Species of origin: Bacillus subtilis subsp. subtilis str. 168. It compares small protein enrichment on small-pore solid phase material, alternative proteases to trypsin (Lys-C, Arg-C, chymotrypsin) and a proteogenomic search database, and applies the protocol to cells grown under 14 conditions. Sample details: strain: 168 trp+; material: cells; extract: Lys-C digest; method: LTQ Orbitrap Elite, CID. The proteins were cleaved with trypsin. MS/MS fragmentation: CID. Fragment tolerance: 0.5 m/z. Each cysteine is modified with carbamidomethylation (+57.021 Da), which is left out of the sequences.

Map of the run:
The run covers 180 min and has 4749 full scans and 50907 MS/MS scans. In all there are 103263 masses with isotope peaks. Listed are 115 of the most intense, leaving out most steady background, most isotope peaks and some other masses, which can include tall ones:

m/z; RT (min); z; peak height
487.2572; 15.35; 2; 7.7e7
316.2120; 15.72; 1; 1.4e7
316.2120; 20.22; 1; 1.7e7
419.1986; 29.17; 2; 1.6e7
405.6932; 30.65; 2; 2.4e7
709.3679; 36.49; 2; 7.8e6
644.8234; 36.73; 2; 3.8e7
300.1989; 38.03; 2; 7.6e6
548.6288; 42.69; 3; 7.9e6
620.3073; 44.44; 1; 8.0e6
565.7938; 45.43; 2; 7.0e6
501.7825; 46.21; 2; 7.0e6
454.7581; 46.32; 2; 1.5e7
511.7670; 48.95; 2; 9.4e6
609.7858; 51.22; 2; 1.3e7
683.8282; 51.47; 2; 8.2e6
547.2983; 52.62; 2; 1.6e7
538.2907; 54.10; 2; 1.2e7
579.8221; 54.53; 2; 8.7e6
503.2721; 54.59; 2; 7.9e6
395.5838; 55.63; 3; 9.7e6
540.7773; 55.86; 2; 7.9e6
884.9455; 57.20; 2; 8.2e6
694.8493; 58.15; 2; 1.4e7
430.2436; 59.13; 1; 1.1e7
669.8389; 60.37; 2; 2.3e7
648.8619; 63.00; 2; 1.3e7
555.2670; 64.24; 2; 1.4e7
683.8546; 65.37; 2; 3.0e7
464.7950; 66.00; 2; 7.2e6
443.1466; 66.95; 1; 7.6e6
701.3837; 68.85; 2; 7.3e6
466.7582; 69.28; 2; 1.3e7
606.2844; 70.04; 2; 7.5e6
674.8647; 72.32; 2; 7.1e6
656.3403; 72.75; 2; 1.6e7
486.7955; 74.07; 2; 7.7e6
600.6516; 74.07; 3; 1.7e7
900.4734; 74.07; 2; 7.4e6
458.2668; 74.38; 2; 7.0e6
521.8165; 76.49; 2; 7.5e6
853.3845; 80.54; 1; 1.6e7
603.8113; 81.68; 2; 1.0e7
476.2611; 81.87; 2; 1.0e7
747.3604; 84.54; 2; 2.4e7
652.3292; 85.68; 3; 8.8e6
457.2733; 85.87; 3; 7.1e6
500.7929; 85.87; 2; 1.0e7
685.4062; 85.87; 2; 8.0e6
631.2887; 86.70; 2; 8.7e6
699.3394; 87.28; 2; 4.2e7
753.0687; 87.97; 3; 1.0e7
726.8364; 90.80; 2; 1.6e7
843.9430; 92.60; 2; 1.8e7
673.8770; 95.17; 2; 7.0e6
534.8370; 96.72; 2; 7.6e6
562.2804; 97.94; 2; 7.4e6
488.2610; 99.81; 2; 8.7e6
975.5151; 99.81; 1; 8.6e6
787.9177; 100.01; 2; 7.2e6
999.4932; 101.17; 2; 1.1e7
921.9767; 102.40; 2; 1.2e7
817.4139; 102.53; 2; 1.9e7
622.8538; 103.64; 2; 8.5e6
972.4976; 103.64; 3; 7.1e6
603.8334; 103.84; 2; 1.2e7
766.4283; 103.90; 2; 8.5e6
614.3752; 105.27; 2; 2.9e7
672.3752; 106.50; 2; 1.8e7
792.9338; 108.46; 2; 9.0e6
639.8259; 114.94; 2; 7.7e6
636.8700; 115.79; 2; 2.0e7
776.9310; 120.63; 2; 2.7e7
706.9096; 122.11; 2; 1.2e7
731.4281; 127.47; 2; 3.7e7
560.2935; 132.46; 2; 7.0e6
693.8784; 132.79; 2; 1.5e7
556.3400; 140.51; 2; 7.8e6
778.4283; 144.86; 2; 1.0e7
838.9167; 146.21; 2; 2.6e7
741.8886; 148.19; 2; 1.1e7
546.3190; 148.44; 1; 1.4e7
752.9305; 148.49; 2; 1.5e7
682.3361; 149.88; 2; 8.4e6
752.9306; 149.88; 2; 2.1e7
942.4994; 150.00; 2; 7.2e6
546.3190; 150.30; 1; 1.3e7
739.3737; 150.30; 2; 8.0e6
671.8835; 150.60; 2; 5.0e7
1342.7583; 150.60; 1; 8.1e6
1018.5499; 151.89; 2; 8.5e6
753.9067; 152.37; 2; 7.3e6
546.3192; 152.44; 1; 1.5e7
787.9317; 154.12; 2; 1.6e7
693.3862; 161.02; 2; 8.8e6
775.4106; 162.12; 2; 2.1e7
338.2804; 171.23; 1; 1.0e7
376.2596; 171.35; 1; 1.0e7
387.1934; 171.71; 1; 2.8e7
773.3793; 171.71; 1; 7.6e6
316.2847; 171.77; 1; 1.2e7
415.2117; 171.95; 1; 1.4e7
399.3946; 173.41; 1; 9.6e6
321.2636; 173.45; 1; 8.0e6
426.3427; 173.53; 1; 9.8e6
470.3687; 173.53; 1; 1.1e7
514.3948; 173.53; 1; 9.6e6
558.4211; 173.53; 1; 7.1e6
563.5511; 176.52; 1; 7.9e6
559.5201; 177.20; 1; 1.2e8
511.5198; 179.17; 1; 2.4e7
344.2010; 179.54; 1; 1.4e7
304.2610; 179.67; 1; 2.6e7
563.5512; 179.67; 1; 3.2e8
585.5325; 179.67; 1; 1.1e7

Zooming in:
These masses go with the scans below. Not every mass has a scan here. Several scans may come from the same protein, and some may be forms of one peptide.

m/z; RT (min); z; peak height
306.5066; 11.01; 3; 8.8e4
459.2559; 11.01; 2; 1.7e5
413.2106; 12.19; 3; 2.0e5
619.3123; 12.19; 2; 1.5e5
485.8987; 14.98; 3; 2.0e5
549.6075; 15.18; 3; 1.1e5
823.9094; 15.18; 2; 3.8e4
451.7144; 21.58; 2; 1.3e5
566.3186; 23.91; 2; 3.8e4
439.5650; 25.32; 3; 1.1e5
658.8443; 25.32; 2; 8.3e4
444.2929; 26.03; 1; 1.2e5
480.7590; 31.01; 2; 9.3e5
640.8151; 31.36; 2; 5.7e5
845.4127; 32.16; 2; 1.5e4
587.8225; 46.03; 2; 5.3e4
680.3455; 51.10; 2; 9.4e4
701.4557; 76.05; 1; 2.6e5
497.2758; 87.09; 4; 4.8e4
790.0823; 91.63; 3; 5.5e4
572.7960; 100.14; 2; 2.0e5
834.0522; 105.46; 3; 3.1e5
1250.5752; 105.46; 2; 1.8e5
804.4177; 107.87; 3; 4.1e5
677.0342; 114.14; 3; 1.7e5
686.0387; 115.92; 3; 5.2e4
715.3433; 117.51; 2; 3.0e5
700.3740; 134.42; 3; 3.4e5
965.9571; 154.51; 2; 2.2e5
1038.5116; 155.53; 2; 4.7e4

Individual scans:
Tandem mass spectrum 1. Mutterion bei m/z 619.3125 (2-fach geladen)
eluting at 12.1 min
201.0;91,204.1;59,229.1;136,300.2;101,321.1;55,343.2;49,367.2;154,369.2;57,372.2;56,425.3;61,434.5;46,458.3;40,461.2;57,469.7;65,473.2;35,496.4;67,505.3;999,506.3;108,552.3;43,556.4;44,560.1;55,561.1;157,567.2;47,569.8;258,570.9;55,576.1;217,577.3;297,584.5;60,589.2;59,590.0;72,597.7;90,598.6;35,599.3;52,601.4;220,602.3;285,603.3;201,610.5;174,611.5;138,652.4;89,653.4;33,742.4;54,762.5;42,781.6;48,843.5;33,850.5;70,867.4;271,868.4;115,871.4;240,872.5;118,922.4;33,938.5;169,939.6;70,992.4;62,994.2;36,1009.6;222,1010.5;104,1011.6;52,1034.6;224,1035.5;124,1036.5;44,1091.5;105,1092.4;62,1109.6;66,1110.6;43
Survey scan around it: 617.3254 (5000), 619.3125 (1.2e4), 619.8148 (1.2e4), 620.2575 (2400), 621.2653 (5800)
Best candidate: VEAASQREYGK
Estimated confidence: near certain, 99%
Protein: GMP synthase [glutamine-hydrolyzing] (guaA, P29727)
Fragment assignments: 505.3 [y9++]; 867.4 [y7]; 569.8 [y10++]; 871.4 [b8]; 1034.6 [b9]; 1009.6 [y9]; 610.5 [prec-H2O++]; 938.5 [y8]; 367.2 [y3]; 229.1 [b2]; 1035.5 [b9 isotope]; 872.5 [b8 isotope]; 868.4 [y7 isotope]; 1091.5 [b10]; 1010.5 [y9 isotope]; 300.2 [b3]; 201.0 [a2]; 652.4 [y5]; 939.6 [y8 isotope]; 992.4 [y9-NH3]; 1092.4 [b10 isotope]; 204.1 [y2]; 742.4 [b7]; 343.2 [a4]; 458.3 [b5]; 653.4 [y5 isotope]; 843.5 [a8]

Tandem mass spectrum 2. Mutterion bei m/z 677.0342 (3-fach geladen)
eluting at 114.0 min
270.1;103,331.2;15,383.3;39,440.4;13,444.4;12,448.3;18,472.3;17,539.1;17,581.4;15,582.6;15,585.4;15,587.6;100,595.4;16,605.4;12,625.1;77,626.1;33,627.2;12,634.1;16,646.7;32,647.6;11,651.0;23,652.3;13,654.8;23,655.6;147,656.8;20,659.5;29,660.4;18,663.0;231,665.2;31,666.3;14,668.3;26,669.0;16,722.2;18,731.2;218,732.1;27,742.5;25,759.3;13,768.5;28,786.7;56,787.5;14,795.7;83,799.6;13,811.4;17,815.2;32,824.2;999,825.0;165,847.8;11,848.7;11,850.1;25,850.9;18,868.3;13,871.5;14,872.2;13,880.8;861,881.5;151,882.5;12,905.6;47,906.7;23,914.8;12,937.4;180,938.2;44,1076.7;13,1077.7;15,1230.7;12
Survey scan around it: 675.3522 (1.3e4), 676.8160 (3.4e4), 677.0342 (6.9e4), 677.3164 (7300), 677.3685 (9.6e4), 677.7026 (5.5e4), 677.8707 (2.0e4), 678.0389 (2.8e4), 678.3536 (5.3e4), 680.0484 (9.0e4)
Best candidate: [Carbamyl]-LIIGEPLHQADFAHLPSK
Estimated confidence: very likely, 85%
Protein: 1-acyl-sn-glycerol-3-phosphate acyltransferase (plsC, O07584)
Fragment assignments: 824.2 [y15++]; 880.8 [y16++]; 731.2 [y13++]; 937.4 [y17++]; 270.1 [b2]; 587.6 [y16+++]; 795.7 [y14++]; 625.1 [y17+++]; 383.3 [b3]; 850.1 [b15++]

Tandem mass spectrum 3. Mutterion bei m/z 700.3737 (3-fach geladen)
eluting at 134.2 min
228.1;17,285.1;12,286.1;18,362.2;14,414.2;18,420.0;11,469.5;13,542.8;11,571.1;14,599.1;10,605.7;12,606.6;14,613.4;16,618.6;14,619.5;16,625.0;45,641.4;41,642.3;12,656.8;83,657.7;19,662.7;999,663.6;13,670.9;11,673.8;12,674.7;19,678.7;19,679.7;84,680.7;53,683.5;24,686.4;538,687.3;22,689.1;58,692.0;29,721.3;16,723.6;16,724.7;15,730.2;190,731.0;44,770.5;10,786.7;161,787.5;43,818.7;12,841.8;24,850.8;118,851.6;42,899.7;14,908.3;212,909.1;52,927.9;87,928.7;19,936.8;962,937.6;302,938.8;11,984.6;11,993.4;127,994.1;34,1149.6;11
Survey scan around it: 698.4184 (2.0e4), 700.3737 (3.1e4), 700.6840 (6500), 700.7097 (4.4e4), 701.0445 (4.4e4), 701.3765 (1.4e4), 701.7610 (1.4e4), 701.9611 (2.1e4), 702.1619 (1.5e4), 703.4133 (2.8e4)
Best candidate: [Carbamyl]-AIGDQLTCIFVDHGLLRK
Estimated confidence: very likely, 85%
Protein: GMP synthase [glutamine-hydrolyzing] (guaA, P29727)
Fragment assignments: 662.7 [y17+++]; 936.8 [y16++]; 937.6 [y8]; 908.3 [y15++]; 730.2 [y12++]; 786.7 [y13++]; 993.4 [y17++]; 850.8 [y14++]; 927.9 [y16-H2O++ or y16-NH3++]; 679.7 [y11++ or b12-H2O++]; 656.8 [y17-H2O+++ or y17-NH3+++]; 689.1 [b12++]; 625.0 [y16+++]; 641.4 [b6]; 642.3 [b6 isotope]

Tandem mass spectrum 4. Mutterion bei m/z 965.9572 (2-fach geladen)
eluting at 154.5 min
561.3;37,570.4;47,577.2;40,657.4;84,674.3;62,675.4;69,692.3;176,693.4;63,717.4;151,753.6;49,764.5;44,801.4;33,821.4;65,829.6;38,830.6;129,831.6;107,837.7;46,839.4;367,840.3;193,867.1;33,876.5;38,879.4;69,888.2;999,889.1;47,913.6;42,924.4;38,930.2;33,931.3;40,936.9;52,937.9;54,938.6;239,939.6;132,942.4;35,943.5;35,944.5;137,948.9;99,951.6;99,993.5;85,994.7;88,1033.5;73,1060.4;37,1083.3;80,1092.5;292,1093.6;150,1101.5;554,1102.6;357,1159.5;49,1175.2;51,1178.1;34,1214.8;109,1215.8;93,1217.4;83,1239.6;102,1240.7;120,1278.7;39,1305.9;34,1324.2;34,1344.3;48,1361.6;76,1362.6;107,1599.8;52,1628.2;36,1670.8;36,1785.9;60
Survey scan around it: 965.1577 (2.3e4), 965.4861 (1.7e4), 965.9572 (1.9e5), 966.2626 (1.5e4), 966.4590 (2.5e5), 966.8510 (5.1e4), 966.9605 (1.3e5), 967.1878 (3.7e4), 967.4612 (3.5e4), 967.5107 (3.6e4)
Best candidate: [Carbamyl]-IIGNEFIYVFDDEADK
Estimated confidence: very likely, 90%
Protein: GMP synthase [glutamine-hydrolyzing] (guaA, P29727)
Fragment assignments: 888.2 [y15++]; 1101.5 [y9]; 839.4 [y7]; 1102.6 [y9 isotope]; 1092.5 [b9]; 938.6 [y8]; 840.3 [y7 isotope]; 692.3 [y6]; 717.4 [b6]; 1093.6 [b9 isotope]; 939.6 [y8 isotope]; 830.6 [b7]; 1214.8 [y10]; 1239.6 [b10]; 1215.8 [y10 isotope]; 993.5 [b8]; 1361.6 [y11]; 821.4 [y7-H2O]; 693.4 [y6 isotope]; 674.3 [y6-H2O]; 570.4 [b5]; 577.2 [y5]

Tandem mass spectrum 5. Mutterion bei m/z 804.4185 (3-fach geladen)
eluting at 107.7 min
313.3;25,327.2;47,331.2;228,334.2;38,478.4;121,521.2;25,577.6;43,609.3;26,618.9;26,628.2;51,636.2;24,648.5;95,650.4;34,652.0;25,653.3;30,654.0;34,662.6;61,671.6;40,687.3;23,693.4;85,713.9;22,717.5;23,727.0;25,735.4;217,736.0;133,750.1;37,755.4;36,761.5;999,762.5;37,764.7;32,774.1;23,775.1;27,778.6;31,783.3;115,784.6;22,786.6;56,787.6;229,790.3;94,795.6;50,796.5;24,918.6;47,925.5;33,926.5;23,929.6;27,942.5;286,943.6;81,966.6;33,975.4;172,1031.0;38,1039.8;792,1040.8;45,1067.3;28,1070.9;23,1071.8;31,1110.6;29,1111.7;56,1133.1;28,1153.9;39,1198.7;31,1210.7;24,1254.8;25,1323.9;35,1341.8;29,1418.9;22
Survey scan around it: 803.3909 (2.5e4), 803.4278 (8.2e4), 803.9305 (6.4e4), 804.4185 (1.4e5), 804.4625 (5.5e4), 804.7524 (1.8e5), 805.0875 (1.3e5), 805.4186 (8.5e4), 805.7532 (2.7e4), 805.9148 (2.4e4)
Best candidate: [Carbamyl]-HINRVVYDITSKPPATIEWE
Estimated confidence: likely, 65%
Protein: GMP synthase [glutamine-hydrolyzing] (guaA, P29727), if the peptide is right
Fragment assignments: 1039.8 [b18++]; 942.5 [y8]; 975.4 [b17++]; 943.6 [y8 isotope]; 628.2 [b10++]; 671.6 [b11++]; 1153.9 [b9]; 334.2 [y2]; 1323.9 [b11-H2O]; 925.5 [b7]; 1341.8 [b11]; 1254.8 [b10]; 1070.9 [y9]; 926.5 [b7 isotope]

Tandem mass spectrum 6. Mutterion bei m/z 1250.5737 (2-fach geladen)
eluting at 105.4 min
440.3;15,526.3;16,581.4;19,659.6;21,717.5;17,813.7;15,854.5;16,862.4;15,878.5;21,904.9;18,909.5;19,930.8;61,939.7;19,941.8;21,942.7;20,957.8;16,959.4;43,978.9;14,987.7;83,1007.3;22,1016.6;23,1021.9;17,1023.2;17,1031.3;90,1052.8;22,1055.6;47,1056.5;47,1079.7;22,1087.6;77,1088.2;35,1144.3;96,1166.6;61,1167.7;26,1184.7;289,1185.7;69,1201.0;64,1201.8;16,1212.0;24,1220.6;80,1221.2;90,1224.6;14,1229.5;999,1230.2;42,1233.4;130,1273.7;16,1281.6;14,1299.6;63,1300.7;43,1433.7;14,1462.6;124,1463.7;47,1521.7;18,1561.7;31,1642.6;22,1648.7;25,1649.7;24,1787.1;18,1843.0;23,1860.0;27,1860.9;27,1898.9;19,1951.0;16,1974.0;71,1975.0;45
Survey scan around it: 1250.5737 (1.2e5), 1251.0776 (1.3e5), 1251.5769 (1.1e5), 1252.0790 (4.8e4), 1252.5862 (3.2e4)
Best candidate: [Carbamyl]-GIILSGGPNSVYDENSFRCDEK
Estimated confidence: very likely, 85%
Protein: GMP synthase [glutamine-hydrolyzing] (guaA, P29727)
Fragment assignments: 1184.7 [y9]; 1462.6 [y11]; 1144.3 [y20++]; 1031.3 [y18++]; 987.7 [y17++]; 1087.6 [y19++]; 1974.0 [y17]; 1185.7 [y9 isotope]; 1299.6 [y10]; 930.8 [y15++]; 1166.6 [y9-H2O]; 1463.7 [y11 isotope]; 1055.6 [y8]; 1975.0 [y17 isotope]; 1300.7 [y10 isotope]; 1561.7 [y12]; 1860.9 [y15 isotope]; 1860.0 [y15]; 1167.7 [y9-H2O isotope]; 1648.7 [y13]; 1649.7 [y13 isotope]; 1843.0 [y15-NH3]; 854.5 [y6]; 1201.8 [b12]

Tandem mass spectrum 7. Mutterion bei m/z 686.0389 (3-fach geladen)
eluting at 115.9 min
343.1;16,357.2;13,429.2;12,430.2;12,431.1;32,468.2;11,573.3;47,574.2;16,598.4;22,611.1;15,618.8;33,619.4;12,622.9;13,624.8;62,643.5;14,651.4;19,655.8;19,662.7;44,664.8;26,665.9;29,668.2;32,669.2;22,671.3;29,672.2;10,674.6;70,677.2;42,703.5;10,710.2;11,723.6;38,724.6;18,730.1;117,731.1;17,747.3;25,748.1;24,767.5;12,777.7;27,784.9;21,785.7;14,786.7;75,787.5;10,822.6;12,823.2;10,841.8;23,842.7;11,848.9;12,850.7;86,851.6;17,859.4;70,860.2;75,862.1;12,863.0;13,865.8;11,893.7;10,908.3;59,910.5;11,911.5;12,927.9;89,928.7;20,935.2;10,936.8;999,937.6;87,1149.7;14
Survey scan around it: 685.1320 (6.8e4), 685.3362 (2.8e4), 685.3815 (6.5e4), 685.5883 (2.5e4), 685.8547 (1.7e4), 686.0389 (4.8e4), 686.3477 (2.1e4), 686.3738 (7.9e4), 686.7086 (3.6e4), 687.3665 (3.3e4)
Relative to scan 3, the neutral mass is about 43.00 Da lighter. Shared peaks include that scan's y12++, y13++, y14++, y15++, y16++ and y16+++. Moved by the same mass: scan 3's b6 to 598.4.
Best candidate: AIGDQLTCIFVDHGLLRK
Estimated confidence: very likely, 90%
Protein: GMP synthase [glutamine-hydrolyzing] (guaA, P29727)
Fragment assignments: 936.8 [y16++]; 730.1 [y12++]; 927.9 [y16-H2O++ or y16-NH3++]; 850.7 [y14++]; 786.7 [y13++]; 859.4 [b8]; 624.8 [y16+++]; 908.3 [y15++]; 723.6 [y6]; 598.4 [b6]; 724.6 [y6 isotope]

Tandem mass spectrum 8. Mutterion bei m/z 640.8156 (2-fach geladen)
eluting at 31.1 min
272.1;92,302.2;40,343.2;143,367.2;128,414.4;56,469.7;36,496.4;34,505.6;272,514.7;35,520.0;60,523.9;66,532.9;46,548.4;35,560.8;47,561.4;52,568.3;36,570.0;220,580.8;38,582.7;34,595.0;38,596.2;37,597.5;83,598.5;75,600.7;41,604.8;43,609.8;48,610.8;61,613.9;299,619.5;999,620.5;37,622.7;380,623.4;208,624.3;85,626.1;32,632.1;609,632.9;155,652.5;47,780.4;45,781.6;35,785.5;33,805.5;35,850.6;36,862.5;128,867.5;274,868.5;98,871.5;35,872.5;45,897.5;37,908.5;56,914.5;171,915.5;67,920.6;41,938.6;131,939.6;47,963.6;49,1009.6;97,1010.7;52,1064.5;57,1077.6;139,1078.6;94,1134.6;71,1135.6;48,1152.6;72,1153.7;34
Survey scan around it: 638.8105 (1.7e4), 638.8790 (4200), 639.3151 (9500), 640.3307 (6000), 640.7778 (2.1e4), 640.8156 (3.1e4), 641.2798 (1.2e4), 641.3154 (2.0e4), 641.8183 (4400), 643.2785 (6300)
Compared with scan 1, this peptide measures about 43.01 Da heavier. Shared peaks include that scan's y3, y5, y7, y8, y9, y9++ and y10++. Moved by the same mass: that scan's b2 to 272.1, b3 to 343.2, b7 to 785.5, b8 to 914.5, b9 to 1077.6.
Best candidate: [Carbamyl]-VEAASQREYGK
Estimated confidence: very likely, 90%
Protein: GMP synthase [glutamine-hydrolyzing] (guaA, P29727)
Fragment assignments: 632.1 [prec-H2O++]; 867.5 [y7]; 505.6 [y9++]; 570.0 [y10++]; 914.5 [b8]; 343.2 [b3]; 1077.6 [b9]; 938.6 [y8]; 367.2 [y3]; 868.5 [y7 isotope]; 1009.6 [y9]; 1078.6 [b9 isotope]; 272.1 [b2]; 1134.6 [b10]; 915.5 [b8 isotope]; 414.4 [b4]; 1010.7 [y9 isotope]; 1135.6 [b10 isotope]; 652.5 [y5]; 939.6 [y8 isotope]; 780.4 [y6]; 920.6 [y8-H2O]; 897.5 [b8-NH3]; 496.4 [y4]; 785.5 [b7]

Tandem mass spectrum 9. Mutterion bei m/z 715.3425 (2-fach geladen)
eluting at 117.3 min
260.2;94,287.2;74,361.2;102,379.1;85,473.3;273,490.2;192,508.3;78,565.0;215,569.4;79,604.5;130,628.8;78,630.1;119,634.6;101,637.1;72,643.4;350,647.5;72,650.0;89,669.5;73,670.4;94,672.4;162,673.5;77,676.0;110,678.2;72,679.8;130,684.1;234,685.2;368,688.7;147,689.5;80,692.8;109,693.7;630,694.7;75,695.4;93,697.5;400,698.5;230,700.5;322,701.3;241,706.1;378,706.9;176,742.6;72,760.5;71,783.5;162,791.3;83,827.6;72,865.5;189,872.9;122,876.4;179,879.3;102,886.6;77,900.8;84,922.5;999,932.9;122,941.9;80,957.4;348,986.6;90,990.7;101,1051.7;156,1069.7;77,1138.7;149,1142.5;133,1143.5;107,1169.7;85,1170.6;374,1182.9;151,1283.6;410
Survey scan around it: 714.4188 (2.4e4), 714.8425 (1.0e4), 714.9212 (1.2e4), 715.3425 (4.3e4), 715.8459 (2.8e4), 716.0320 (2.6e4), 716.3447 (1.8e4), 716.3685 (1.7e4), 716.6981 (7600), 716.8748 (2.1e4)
Best candidate: [Carbamyl]-TFSEGFNMNVIK
Estimated confidence: very likely, 90%
Protein: GMP synthase [glutamine-hydrolyzing] (guaA, P29727)
Fragment assignments: 922.5 [y8]; 1283.6 [b11]; 706.1 [prec-H2O++]; 1170.6 [b10]; 643.4 [y11++]; 957.4 [b8]; 473.3 [y4]; 565.0 [b5]; 490.2 [b4-H2O]; 865.5 [y7]; 1051.7 [y9]; 1138.7 [y10]; 604.5 [y5]; 361.2 [b3-H2O]; 260.2 [y2]; 379.1 [b3]; 508.3 [b4]

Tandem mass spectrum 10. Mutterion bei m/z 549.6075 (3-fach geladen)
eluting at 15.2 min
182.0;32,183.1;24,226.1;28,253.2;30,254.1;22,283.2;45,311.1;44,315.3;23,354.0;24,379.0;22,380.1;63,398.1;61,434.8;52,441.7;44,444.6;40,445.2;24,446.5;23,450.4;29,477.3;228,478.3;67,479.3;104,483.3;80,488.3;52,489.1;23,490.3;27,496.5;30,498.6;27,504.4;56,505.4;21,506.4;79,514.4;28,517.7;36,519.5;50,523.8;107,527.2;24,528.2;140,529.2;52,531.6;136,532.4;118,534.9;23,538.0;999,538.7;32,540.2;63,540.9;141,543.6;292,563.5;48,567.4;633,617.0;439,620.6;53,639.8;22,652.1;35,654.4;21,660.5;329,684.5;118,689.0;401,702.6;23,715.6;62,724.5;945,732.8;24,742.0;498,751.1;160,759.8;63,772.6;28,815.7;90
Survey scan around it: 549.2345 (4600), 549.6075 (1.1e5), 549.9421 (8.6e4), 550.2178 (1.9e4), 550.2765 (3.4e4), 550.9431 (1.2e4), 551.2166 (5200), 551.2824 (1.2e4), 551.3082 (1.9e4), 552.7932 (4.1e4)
Best candidate: QAAGSVSASVRENQDK
Estimated confidence: near certain, 99%
Protein: UPF0478 protein YtxG (ytxG, P40779)
Fragment assignments: 724.5 [y14++]; 567.4 [y10++]; 742.0 [b15-H2O++]; 617.0 [y11++]; 689.0 [y13++]; 660.5 [y12++]; 543.6 [prec-H2O+++]; 751.1 [b15++ or y15-H2O++]; 684.5 [b14-H2O++]; 523.8 [y9++]; 479.3 [y8-H2O++]; 483.3 [y14+++]; 488.3 [y8++]; 514.4 [b6]

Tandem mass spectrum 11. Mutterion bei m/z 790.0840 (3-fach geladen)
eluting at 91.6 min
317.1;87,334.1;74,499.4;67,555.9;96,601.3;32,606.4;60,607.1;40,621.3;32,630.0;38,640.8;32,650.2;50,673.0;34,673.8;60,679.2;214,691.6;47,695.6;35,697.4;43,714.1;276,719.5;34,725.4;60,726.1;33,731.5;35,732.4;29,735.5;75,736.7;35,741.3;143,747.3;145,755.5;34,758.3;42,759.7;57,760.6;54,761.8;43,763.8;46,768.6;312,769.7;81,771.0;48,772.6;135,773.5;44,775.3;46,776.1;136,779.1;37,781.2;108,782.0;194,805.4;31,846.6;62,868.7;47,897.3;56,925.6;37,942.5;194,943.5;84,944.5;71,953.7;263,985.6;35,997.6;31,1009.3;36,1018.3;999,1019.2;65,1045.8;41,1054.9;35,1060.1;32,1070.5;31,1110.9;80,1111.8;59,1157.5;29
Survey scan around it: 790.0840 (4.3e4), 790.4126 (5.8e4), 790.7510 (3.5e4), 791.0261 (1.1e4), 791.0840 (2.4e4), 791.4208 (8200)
Best candidate: HINRVVYDITSKPPATIEWE
Estimated confidence: near certain, 99%
Protein: GMP synthase [glutamine-hydrolyzing] (guaA, P29727)
Fragment assignments: 1018.3 [b18++]; 714.1 [b12++]; 953.7 [b17++]; 679.2 [b18+++]; 942.5 [y8]; 741.3 [b19+++]; 555.9 [b9++]; 943.5 [y8 isotope]; 1110.9 [b19++ or b9]; 334.1 [y2]; 846.6 [b15++]; 606.4 [b10++]; 897.3 [b16++]; 719.5 [b6]; 1070.5 [y9]; 997.6 [b8]; 1157.5 [y10]

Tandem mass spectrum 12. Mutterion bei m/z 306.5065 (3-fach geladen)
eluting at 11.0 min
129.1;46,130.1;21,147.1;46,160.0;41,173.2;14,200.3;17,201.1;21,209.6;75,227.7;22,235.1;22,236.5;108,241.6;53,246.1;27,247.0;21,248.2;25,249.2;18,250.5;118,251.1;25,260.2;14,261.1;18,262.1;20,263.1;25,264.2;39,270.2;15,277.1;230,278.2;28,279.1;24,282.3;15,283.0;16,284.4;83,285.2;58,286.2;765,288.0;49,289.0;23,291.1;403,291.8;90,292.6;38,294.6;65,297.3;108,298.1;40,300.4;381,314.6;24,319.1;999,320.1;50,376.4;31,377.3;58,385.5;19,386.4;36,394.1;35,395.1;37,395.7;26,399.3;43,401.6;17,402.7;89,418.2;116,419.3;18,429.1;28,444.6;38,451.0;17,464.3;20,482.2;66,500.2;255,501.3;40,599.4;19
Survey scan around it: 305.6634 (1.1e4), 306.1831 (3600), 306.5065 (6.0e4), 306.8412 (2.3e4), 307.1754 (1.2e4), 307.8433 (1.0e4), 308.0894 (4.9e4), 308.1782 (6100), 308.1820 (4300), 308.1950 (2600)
Best candidate: IRETVGDK
Estimated confidence: near certain, 99%
Protein: GMP synthase [glutamine-hydrolyzing] (guaA, P29727)
Fragment assignments: 319.1 [y3]; 291.1 [b5-H2O++]; 500.2 [b4]; 250.5 [b4++]; 418.2 [y4]; 402.7 [y7++]; 209.6 [y4++]; 129.1 [y1-H2O]; 147.1 [y1]; 399.3 [b3]; 501.3 [b4 isotope]; 262.1 [y2]; 419.3 [y4 isotope]

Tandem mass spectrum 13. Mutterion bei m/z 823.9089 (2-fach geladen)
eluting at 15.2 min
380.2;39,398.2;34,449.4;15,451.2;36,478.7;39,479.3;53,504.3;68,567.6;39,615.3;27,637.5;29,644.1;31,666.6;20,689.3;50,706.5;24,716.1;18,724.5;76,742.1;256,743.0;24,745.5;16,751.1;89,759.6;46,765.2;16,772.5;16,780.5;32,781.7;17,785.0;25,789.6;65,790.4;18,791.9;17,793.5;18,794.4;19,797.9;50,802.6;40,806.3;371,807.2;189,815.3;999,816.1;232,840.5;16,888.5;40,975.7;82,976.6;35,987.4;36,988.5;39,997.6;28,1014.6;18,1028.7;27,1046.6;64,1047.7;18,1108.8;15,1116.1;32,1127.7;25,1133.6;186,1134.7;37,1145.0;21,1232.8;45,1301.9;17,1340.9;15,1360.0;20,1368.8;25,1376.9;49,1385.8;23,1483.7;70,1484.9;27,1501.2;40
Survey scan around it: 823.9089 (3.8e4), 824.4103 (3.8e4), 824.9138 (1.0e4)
Best candidate: QAAGSVSASVRENQDK
Estimated confidence: near certain, 99%
Protein: UPF0478 protein YtxG (ytxG, P40779)
Fragment assignments: 815.3 [prec-H2O++]; 742.1 [b15-H2O++]; 1133.6 [y10]; 751.1 [b15++ or y15-H2O++]; 975.7 [y8]; 724.5 [y14++]; 1483.7 [b15-NH3]; 504.3 [y4]; 789.6 [y6]; 1046.6 [y9]; 1376.9 [y13]; 759.6 [b9]; 1232.8 [y11]; 888.5 [y7]; 567.6 [y10++]; 1134.7 [y10 isotope]; 976.6 [y8 isotope]; 398.2 [b5-NH3]; 997.6 [b11-NH3]; 1484.9 [b15-NH3 isotope]; 1028.7 [y9-H2O]; 615.3 [y5-H2O]; 1368.8 [b14-NH3]; 1385.8 [b14]; 1047.7 [y9 isotope]; 840.5 [b10-H2O]

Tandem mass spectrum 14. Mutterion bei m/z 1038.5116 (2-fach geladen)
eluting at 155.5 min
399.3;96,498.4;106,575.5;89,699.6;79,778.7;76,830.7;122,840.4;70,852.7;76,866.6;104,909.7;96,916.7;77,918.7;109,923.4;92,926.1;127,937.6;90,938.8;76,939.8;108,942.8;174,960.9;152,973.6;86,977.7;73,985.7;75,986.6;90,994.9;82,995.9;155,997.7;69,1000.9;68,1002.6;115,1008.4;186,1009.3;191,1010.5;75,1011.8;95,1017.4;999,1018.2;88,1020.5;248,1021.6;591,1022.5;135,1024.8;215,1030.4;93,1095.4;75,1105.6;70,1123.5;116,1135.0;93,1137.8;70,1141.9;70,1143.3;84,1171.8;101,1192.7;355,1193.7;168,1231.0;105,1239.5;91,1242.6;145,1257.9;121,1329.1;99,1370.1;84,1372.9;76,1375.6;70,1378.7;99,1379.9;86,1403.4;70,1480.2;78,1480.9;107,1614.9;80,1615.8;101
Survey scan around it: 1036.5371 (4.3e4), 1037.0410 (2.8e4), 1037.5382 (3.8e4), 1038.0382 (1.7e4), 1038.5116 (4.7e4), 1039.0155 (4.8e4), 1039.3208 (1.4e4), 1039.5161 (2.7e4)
Best candidate: [Carbamyl]-INQVVTWSQAAMEIWEK
Estimated confidence: toss-up, 40%
Protein: UPF0478 protein YtxG (ytxG, P40779), if the peptide is right
Fragment assignments: 1192.7 [y10]; 1193.7 [y10 isotope]; 498.4 [b4]; 866.6 [b7-H2O]; 1378.7 [y11]; 399.3 [b3]; 575.5 [y4]; 1614.9 [b14]; 1372.9 [b12]; 977.7 [y8]; 1105.6 [y9]

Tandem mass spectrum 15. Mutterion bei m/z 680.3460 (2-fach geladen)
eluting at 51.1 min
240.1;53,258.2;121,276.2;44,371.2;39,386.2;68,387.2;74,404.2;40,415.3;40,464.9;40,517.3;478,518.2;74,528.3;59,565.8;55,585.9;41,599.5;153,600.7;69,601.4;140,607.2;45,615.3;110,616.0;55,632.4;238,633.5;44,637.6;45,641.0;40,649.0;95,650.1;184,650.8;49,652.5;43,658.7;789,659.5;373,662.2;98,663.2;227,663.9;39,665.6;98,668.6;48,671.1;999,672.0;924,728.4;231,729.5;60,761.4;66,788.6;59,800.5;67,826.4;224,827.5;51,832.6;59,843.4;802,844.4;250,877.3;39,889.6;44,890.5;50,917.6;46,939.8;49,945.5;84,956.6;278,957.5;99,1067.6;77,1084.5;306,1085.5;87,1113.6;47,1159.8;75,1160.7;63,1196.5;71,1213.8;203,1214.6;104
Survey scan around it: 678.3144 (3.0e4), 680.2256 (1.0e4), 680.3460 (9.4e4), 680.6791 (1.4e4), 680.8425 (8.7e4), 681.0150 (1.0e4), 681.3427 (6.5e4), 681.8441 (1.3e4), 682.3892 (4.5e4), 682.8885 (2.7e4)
Best candidate: [Carbamyl]-TNRLAEDIQEK
Estimated confidence: likely, 80%
Protein: UPF0478 protein YtxG (ytxG, P40779), if the peptide is right
Fragment assignments: 671.1 [prec-H2O++]; 843.4 [b7]; 517.3 [y4]; 1084.5 [b9]; 956.6 [b8]; 844.4 [b7 isotope]; 632.4 [y5]; 728.4 [b6]; 826.4 [b7-NH3]; 1213.8 [b10]; 599.5 [b5 or y10-H2O++]; 258.2 [y2-H2O]; 615.3 [y5-NH3]; 1214.6 [b10 isotope]; 957.5 [b8 isotope]; 1085.5 [b9 isotope]; 945.5 [y8]; 1067.6 [b9-NH3]; 518.2 [y4 isotope]; 1196.5 [b10-NH3]; 386.2 [y3-H2O]; 761.4 [y6]; 729.5 [b6 isotope]; 528.3 [b4]; 832.6 [y7]; 827.5 [b7-NH3 isotope]; 633.5 [y5 isotope]; 276.2 [y2]; 404.2 [y3]; 415.3 [b3]

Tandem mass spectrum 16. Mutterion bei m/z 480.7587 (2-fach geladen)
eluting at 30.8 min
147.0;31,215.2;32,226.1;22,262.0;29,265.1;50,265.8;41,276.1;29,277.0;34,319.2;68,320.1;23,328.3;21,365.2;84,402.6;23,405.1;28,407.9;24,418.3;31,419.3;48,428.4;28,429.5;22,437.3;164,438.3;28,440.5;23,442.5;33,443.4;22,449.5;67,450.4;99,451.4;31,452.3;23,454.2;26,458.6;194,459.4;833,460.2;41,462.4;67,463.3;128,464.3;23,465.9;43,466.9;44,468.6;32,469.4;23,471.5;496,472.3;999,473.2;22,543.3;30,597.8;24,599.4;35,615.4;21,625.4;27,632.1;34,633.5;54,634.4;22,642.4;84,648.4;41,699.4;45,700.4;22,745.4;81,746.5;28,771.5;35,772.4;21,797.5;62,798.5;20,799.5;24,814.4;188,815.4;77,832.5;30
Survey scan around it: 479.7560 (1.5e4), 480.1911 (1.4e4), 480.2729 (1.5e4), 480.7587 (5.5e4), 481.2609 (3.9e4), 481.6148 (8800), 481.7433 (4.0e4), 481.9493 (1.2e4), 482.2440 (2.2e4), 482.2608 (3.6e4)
Against scan 12, the neutral mass is about 43.01 Da heavier. Recurring here: that scan's y3 and y4. Shifted by that mass: scan 12's b4 to 543.3.
Best candidate: [Carbamyl]-IRETVGDK
Estimated confidence: likely, 80%
Protein: GMP synthase [glutamine-hydrolyzing] (guaA, P29727), if the peptide is right
Fragment assignments: 471.5 [prec-H2O++]; 814.4 [b7]; 642.4 [b5]; 815.4 [b7 isotope]; 319.2 [y3]; 797.5 [b7-NH3]; 699.4 [b6]; 648.4 [y6]; 418.3 [y4]; 543.3 [b4]; 625.4 [b5-NH3]; 700.4 [b6 isotope]; 798.5 [b7-NH3 isotope]

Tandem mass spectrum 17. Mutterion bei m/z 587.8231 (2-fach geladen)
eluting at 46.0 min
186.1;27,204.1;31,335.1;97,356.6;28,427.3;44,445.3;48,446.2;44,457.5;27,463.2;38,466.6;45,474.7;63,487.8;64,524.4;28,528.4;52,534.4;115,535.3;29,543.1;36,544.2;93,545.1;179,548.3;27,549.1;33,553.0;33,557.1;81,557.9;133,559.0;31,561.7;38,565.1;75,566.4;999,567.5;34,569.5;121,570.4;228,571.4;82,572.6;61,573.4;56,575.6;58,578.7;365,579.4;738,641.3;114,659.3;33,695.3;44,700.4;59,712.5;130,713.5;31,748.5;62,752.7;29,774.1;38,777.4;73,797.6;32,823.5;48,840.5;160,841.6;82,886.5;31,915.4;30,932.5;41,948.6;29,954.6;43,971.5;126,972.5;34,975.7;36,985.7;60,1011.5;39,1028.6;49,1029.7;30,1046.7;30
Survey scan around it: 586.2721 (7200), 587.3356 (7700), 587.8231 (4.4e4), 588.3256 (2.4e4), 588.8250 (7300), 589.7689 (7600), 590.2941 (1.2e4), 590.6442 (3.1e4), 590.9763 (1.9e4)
Best candidate: [Carbamyl]-RGAVTIAQMGK
Estimated confidence: likely, 75%
Protein: 1-acyl-sn-glycerol-3-phosphate acyltransferase (plsC, O07584), if the peptide is right
Fragment assignments: 578.7 [prec-H2O++]; 840.5 [b8]; 712.5 [b7]; 971.5 [b9]; 534.4 [y5]; 641.3 [b6]; 335.1 [y3]; 841.6 [b8 isotope]; 748.5 [y7]; 528.4 [b5]; 1028.6 [b10]; 823.5 [b8-NH3]; 695.3 [b7-NH3]; 427.3 [b4]; 954.6 [b9-NH3]; 1011.5 [b10-NH3]; 463.2 [y4]; 972.5 [b9 isotope]; 204.1 [y2]; 713.5 [b7 isotope]; 1029.7 [b10 isotope]; 535.3 [y5 isotope]; 186.1 [y2-H2O]

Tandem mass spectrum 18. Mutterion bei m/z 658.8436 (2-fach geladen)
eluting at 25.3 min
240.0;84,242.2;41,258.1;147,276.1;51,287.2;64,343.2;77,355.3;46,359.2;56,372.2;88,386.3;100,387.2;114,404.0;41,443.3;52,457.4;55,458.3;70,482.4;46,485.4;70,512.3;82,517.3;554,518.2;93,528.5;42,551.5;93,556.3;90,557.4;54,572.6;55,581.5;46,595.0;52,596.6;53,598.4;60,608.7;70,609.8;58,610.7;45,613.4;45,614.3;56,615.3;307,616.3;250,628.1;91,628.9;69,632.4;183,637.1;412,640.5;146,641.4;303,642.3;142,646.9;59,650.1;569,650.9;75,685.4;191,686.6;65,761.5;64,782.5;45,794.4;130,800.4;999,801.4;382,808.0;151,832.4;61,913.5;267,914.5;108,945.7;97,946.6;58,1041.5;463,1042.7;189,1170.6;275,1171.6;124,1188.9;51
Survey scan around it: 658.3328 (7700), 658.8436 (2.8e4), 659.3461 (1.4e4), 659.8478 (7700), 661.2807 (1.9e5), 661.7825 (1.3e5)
Best candidate: TNRLAEDIQEK
Estimated confidence: near certain, 99%
Protein: UPF0478 protein YtxG (ytxG, P40779)
Fragment assignments: 800.4 [b7]; 650.1 [prec-H2O++]; 517.3 [y4]; 1041.5 [b9]; 801.4 [b7 isotope]; 615.3 [y5-NH3]; 1170.6 [b10]; 913.5 [b8]; 685.4 [b6]; 1042.7 [b9 isotope]; 632.4 [y5]; 1171.6 [b10 isotope]; 387.2 [y3-NH3]; 914.5 [b8 isotope]; 386.3 [y3-H2O]; 945.7 [y8]; 518.2 [y4 isotope]; 551.5 [y9++]; 556.3 [b5]; 372.2 [b3]; 485.4 [b4]; 686.6 [b6 isotope]; 761.5 [y6]; 832.4 [y7]; 946.6 [y8 isotope]; 614.3 [y5-H2O]; 276.1 [y2]; 355.3 [b3-NH3]; 782.5 [b7-H2O]

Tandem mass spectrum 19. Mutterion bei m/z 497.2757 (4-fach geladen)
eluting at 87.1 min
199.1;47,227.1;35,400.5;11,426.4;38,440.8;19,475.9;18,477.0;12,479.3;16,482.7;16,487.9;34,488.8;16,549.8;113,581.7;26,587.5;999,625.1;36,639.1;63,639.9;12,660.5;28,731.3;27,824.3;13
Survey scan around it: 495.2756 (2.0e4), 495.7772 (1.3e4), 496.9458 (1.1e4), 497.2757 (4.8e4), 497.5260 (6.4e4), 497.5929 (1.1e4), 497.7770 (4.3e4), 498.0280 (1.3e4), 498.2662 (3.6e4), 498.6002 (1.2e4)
Compared with scan 2, this peptide measures about 43.01 Da lighter. The peaks in common include that scan's y13++, y16+++ and y17+++. Shifted by that mass: that scan's b2 to 227.1.
Best candidate: LIIGEPLHQADFAHLPSK
Estimated confidence: very likely, 90%
Protein: 1-acyl-sn-glycerol-3-phosphate acyltransferase (plsC, O07584)
Fragment assignments: 587.5 [y16+++]; 549.8 [y15+++]; 426.4 [y4-H2O]; 625.1 [y17+++]; 227.1 [b2]; 487.9 [y13+++]; 731.3 [y13++]

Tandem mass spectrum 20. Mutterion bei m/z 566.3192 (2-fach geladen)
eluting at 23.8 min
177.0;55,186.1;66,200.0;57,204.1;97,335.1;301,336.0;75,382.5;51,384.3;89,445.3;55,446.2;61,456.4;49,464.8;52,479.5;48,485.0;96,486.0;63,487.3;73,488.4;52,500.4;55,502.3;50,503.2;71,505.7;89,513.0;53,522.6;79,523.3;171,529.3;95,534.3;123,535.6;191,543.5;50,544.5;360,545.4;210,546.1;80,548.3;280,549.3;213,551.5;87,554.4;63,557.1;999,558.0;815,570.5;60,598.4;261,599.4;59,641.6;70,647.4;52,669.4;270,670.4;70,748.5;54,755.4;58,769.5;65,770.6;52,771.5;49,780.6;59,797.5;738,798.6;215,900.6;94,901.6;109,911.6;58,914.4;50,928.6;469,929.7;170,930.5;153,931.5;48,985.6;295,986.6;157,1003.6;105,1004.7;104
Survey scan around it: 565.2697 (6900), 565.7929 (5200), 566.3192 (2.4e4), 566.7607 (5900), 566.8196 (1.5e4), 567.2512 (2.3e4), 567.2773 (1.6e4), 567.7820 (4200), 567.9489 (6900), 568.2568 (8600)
Best candidate: RGAVTIAQMGK
Estimated confidence: near certain, 99%
Protein: 1-acyl-sn-glycerol-3-phosphate acyltransferase (plsC, O07584)
Fragment assignments: 557.1 [prec-H2O++]; 797.5 [b8]; 928.6 [b9]; 335.1 [y3]; 985.6 [b10]; 669.4 [b7]; 598.4 [b6]; 798.6 [b8 isotope]; 929.7 [b9 isotope]; 986.6 [b10 isotope]; 534.3 [y5]; 901.6 [y9-NH3]; 204.1 [y2]; 900.6 [y9-H2O or a9]; 384.3 [b4]; 670.4 [b7 isotope]; 769.5 [a8]; 446.2 [y4-NH3]; 570.5 [a6]; 599.4 [b6 isotope]; 780.6 [b8-NH3]; 911.6 [b9-NH3]; 445.3 [y4-H2O]; 748.5 [y7]; 647.4 [y6]

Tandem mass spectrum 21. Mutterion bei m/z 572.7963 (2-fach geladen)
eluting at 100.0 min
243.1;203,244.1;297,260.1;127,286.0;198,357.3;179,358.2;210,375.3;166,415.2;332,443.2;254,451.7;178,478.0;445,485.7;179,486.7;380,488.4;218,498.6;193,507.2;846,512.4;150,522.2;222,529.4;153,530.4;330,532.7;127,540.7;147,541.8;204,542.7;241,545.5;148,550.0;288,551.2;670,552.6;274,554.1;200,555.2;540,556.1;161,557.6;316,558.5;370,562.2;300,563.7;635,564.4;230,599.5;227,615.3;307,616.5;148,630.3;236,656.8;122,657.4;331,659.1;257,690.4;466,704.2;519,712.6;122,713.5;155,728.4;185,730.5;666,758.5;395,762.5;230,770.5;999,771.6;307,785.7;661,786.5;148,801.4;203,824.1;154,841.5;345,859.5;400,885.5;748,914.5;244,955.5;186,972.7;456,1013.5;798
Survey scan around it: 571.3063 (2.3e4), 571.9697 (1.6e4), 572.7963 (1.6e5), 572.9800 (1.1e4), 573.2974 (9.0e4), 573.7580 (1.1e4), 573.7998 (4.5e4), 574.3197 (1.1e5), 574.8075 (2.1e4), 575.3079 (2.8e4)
Best candidate: [Carbamyl]-ELENKLDQL
Estimated confidence: very likely, 90%
Protein: 1-acyl-sn-glycerol-3-phosphate acyltransferase (plsC, O07584)
Fragment assignments: 770.5 [b6]; 1013.5 [b8]; 885.5 [b7]; 730.5 [y6]; 563.7 [prec-H2O++]; 972.7 [y8]; 859.5 [y7]; 415.2 [b3]; 657.4 [b5]; 771.6 [b6 isotope]; 488.4 [y4]; 358.2 [y3-NH3]; 955.5 [y8-NH3]; 375.3 [y3]; 529.4 [b4]; 260.1 [y2]

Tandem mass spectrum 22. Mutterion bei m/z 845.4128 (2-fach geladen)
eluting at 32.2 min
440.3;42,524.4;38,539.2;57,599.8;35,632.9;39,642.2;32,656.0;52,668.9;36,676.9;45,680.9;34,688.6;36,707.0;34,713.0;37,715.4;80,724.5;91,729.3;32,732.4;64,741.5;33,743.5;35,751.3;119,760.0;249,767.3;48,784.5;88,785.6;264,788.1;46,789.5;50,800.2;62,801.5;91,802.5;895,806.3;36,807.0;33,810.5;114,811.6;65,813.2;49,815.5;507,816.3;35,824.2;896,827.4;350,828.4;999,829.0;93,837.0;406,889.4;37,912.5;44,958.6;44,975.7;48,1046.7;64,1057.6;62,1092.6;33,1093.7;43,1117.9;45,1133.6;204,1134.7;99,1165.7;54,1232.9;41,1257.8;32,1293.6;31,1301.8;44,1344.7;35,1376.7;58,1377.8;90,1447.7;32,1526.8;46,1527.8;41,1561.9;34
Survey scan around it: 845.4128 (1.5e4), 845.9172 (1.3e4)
Against scan 13, this peptide measures about 43.01 Da heavier. Recurring here: that scan's y6, y8, y9, y10, y13 and y14++. Shifted by that mass: scan 13's b9 to 802.5.
Best candidate: [Carbamyl]-QAAGSVSASVRENQDK
Estimated confidence: very likely, 90%
Protein: UPF0478 protein YtxG (ytxG, P40779)
Fragment assignments: 802.5 [b9]; 760.0 [y15++]; 1133.6 [y10]; 1134.7 [y10 isotope]; 724.5 [y14++]; 784.5 [b9-H2O]; 715.4 [b8]; 1046.7 [y9]; 1057.6 [b11]; 1376.7 [y13]; 789.5 [y6]; 975.7 [y8]; 1526.8 [b15-NH3]; 958.6 [y8-NH3]; 1301.8 [y12-H2O]; 440.3 [b5-H2O]; 1527.8 [b15-NH3 isotope]; 1447.7 [y14]

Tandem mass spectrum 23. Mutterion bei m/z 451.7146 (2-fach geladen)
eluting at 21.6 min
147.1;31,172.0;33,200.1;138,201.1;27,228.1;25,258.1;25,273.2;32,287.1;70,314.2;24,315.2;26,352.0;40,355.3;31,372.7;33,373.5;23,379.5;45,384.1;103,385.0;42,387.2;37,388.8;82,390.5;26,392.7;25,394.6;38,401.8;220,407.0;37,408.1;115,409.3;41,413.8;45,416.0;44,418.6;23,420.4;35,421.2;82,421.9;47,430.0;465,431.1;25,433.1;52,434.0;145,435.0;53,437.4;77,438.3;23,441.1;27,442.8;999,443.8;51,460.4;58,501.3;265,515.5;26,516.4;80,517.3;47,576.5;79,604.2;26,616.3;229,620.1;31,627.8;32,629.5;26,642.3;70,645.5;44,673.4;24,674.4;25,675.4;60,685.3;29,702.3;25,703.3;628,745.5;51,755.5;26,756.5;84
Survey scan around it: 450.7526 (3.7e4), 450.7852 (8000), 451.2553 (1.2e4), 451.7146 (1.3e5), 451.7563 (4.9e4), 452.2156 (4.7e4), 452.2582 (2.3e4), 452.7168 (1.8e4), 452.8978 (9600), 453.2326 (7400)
Best candidate: [Carbamyl]-GVSDPEQK
Estimated confidence: likely, 80%
Protein: GMP synthase [glutamine-hydrolyzing] (guaA, P29727), if the peptide is right
Fragment assignments: 442.8 [prec-H2O++]; 703.3 [y6]; 501.3 [y4]; 616.3 [y5]; 401.8 [y7++]; 200.1 [b2]; 384.1 [b4-H2O]; 756.5 [b7]; 287.1 [b3]; 387.2 [y3-NH3]; 147.1 [y1]; 685.3 [y6-H2O]; 258.1 [y2-NH3]

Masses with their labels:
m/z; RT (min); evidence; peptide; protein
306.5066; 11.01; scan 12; IRETVGDK; guaA
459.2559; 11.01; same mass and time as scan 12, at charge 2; IRETVGDK; guaA
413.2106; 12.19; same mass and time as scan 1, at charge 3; VEAASQREYGK; guaA
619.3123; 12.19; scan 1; VEAASQREYGK; guaA
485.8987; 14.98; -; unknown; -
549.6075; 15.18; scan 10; QAAGSVSASVRENQDK; ytxG
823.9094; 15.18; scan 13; QAAGSVSASVRENQDK; ytxG
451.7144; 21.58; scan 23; [Carbamyl]-GVSDPEQK (uncertain); guaA, if the peptide is right
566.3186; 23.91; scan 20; RGAVTIAQMGK; plsC
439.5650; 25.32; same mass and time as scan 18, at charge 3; TNRLAEDIQEK; ytxG
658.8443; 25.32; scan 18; TNRLAEDIQEK; ytxG
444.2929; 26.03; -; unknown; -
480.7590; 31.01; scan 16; [Carbamyl]-IRETVGDK (uncertain); guaA, if the peptide is right
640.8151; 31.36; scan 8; [Carbamyl]-VEAASQREYGK; guaA
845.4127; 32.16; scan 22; [Carbamyl]-QAAGSVSASVRENQDK; ytxG
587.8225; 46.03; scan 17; [Carbamyl]-RGAVTIAQMGK (uncertain); plsC, if the peptide is right
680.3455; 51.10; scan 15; [Carbamyl]-TNRLAEDIQEK (uncertain); ytxG, if the peptide is right
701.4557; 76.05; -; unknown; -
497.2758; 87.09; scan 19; LIIGEPLHQADFAHLPSK; plsC
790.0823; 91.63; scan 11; HINRVVYDITSKPPATIEWE; guaA
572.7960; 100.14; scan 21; [Carbamyl]-ELENKLDQL; plsC
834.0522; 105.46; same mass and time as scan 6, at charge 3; [Carbamyl]-GIILSGGPNSVYDENSFRCDEK; guaA
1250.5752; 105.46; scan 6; [Carbamyl]-GIILSGGPNSVYDENSFRCDEK; guaA
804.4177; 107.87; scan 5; [Carbamyl]-HINRVVYDITSKPPATIEWE (uncertain); guaA, if the peptide is right
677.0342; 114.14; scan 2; [Carbamyl]-LIIGEPLHQADFAHLPSK; plsC
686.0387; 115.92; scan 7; AIGDQLTCIFVDHGLLRK; guaA
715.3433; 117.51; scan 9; [Carbamyl]-TFSEGFNMNVIK; guaA
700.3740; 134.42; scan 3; [Carbamyl]-AIGDQLTCIFVDHGLLRK; guaA
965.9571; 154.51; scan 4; [Carbamyl]-IIGNEFIYVFDDEADK; guaA
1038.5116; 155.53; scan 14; [Carbamyl]-INQVVTWSQAAMEIWEK (only a guess); ytxG, if the peptide is right

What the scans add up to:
- Scans 1, 3, 4, 6, 7, 8, 9, 11 and 12: 7 peptides of GMP synthase [glutamine-hydrolyzing] (guaA, P29727). These scans cover residues 52-73, 99-109, 212-219, 241-258, 267-278, 301-316 and 494-513 of its 513 residues. Scans 5, 16 and 23 may belong here too.
- Scans 2, 19, 20 and 21: 3 peptides of 1-acyl-sn-glycerol-3-phosphate acyltransferase (plsC, O07584). These scans cover residues 123-133, 158-175 and 191-199 of its 199 residues. Scan 17 may belong here too.
- Scans 10, 13, 18 and 22: 2 peptides of UPF0478 protein YtxG (ytxG, P40779). These scans cover residues 62-72 and 99-114 of its 140 residues. Scans 14 and 15 may belong here too.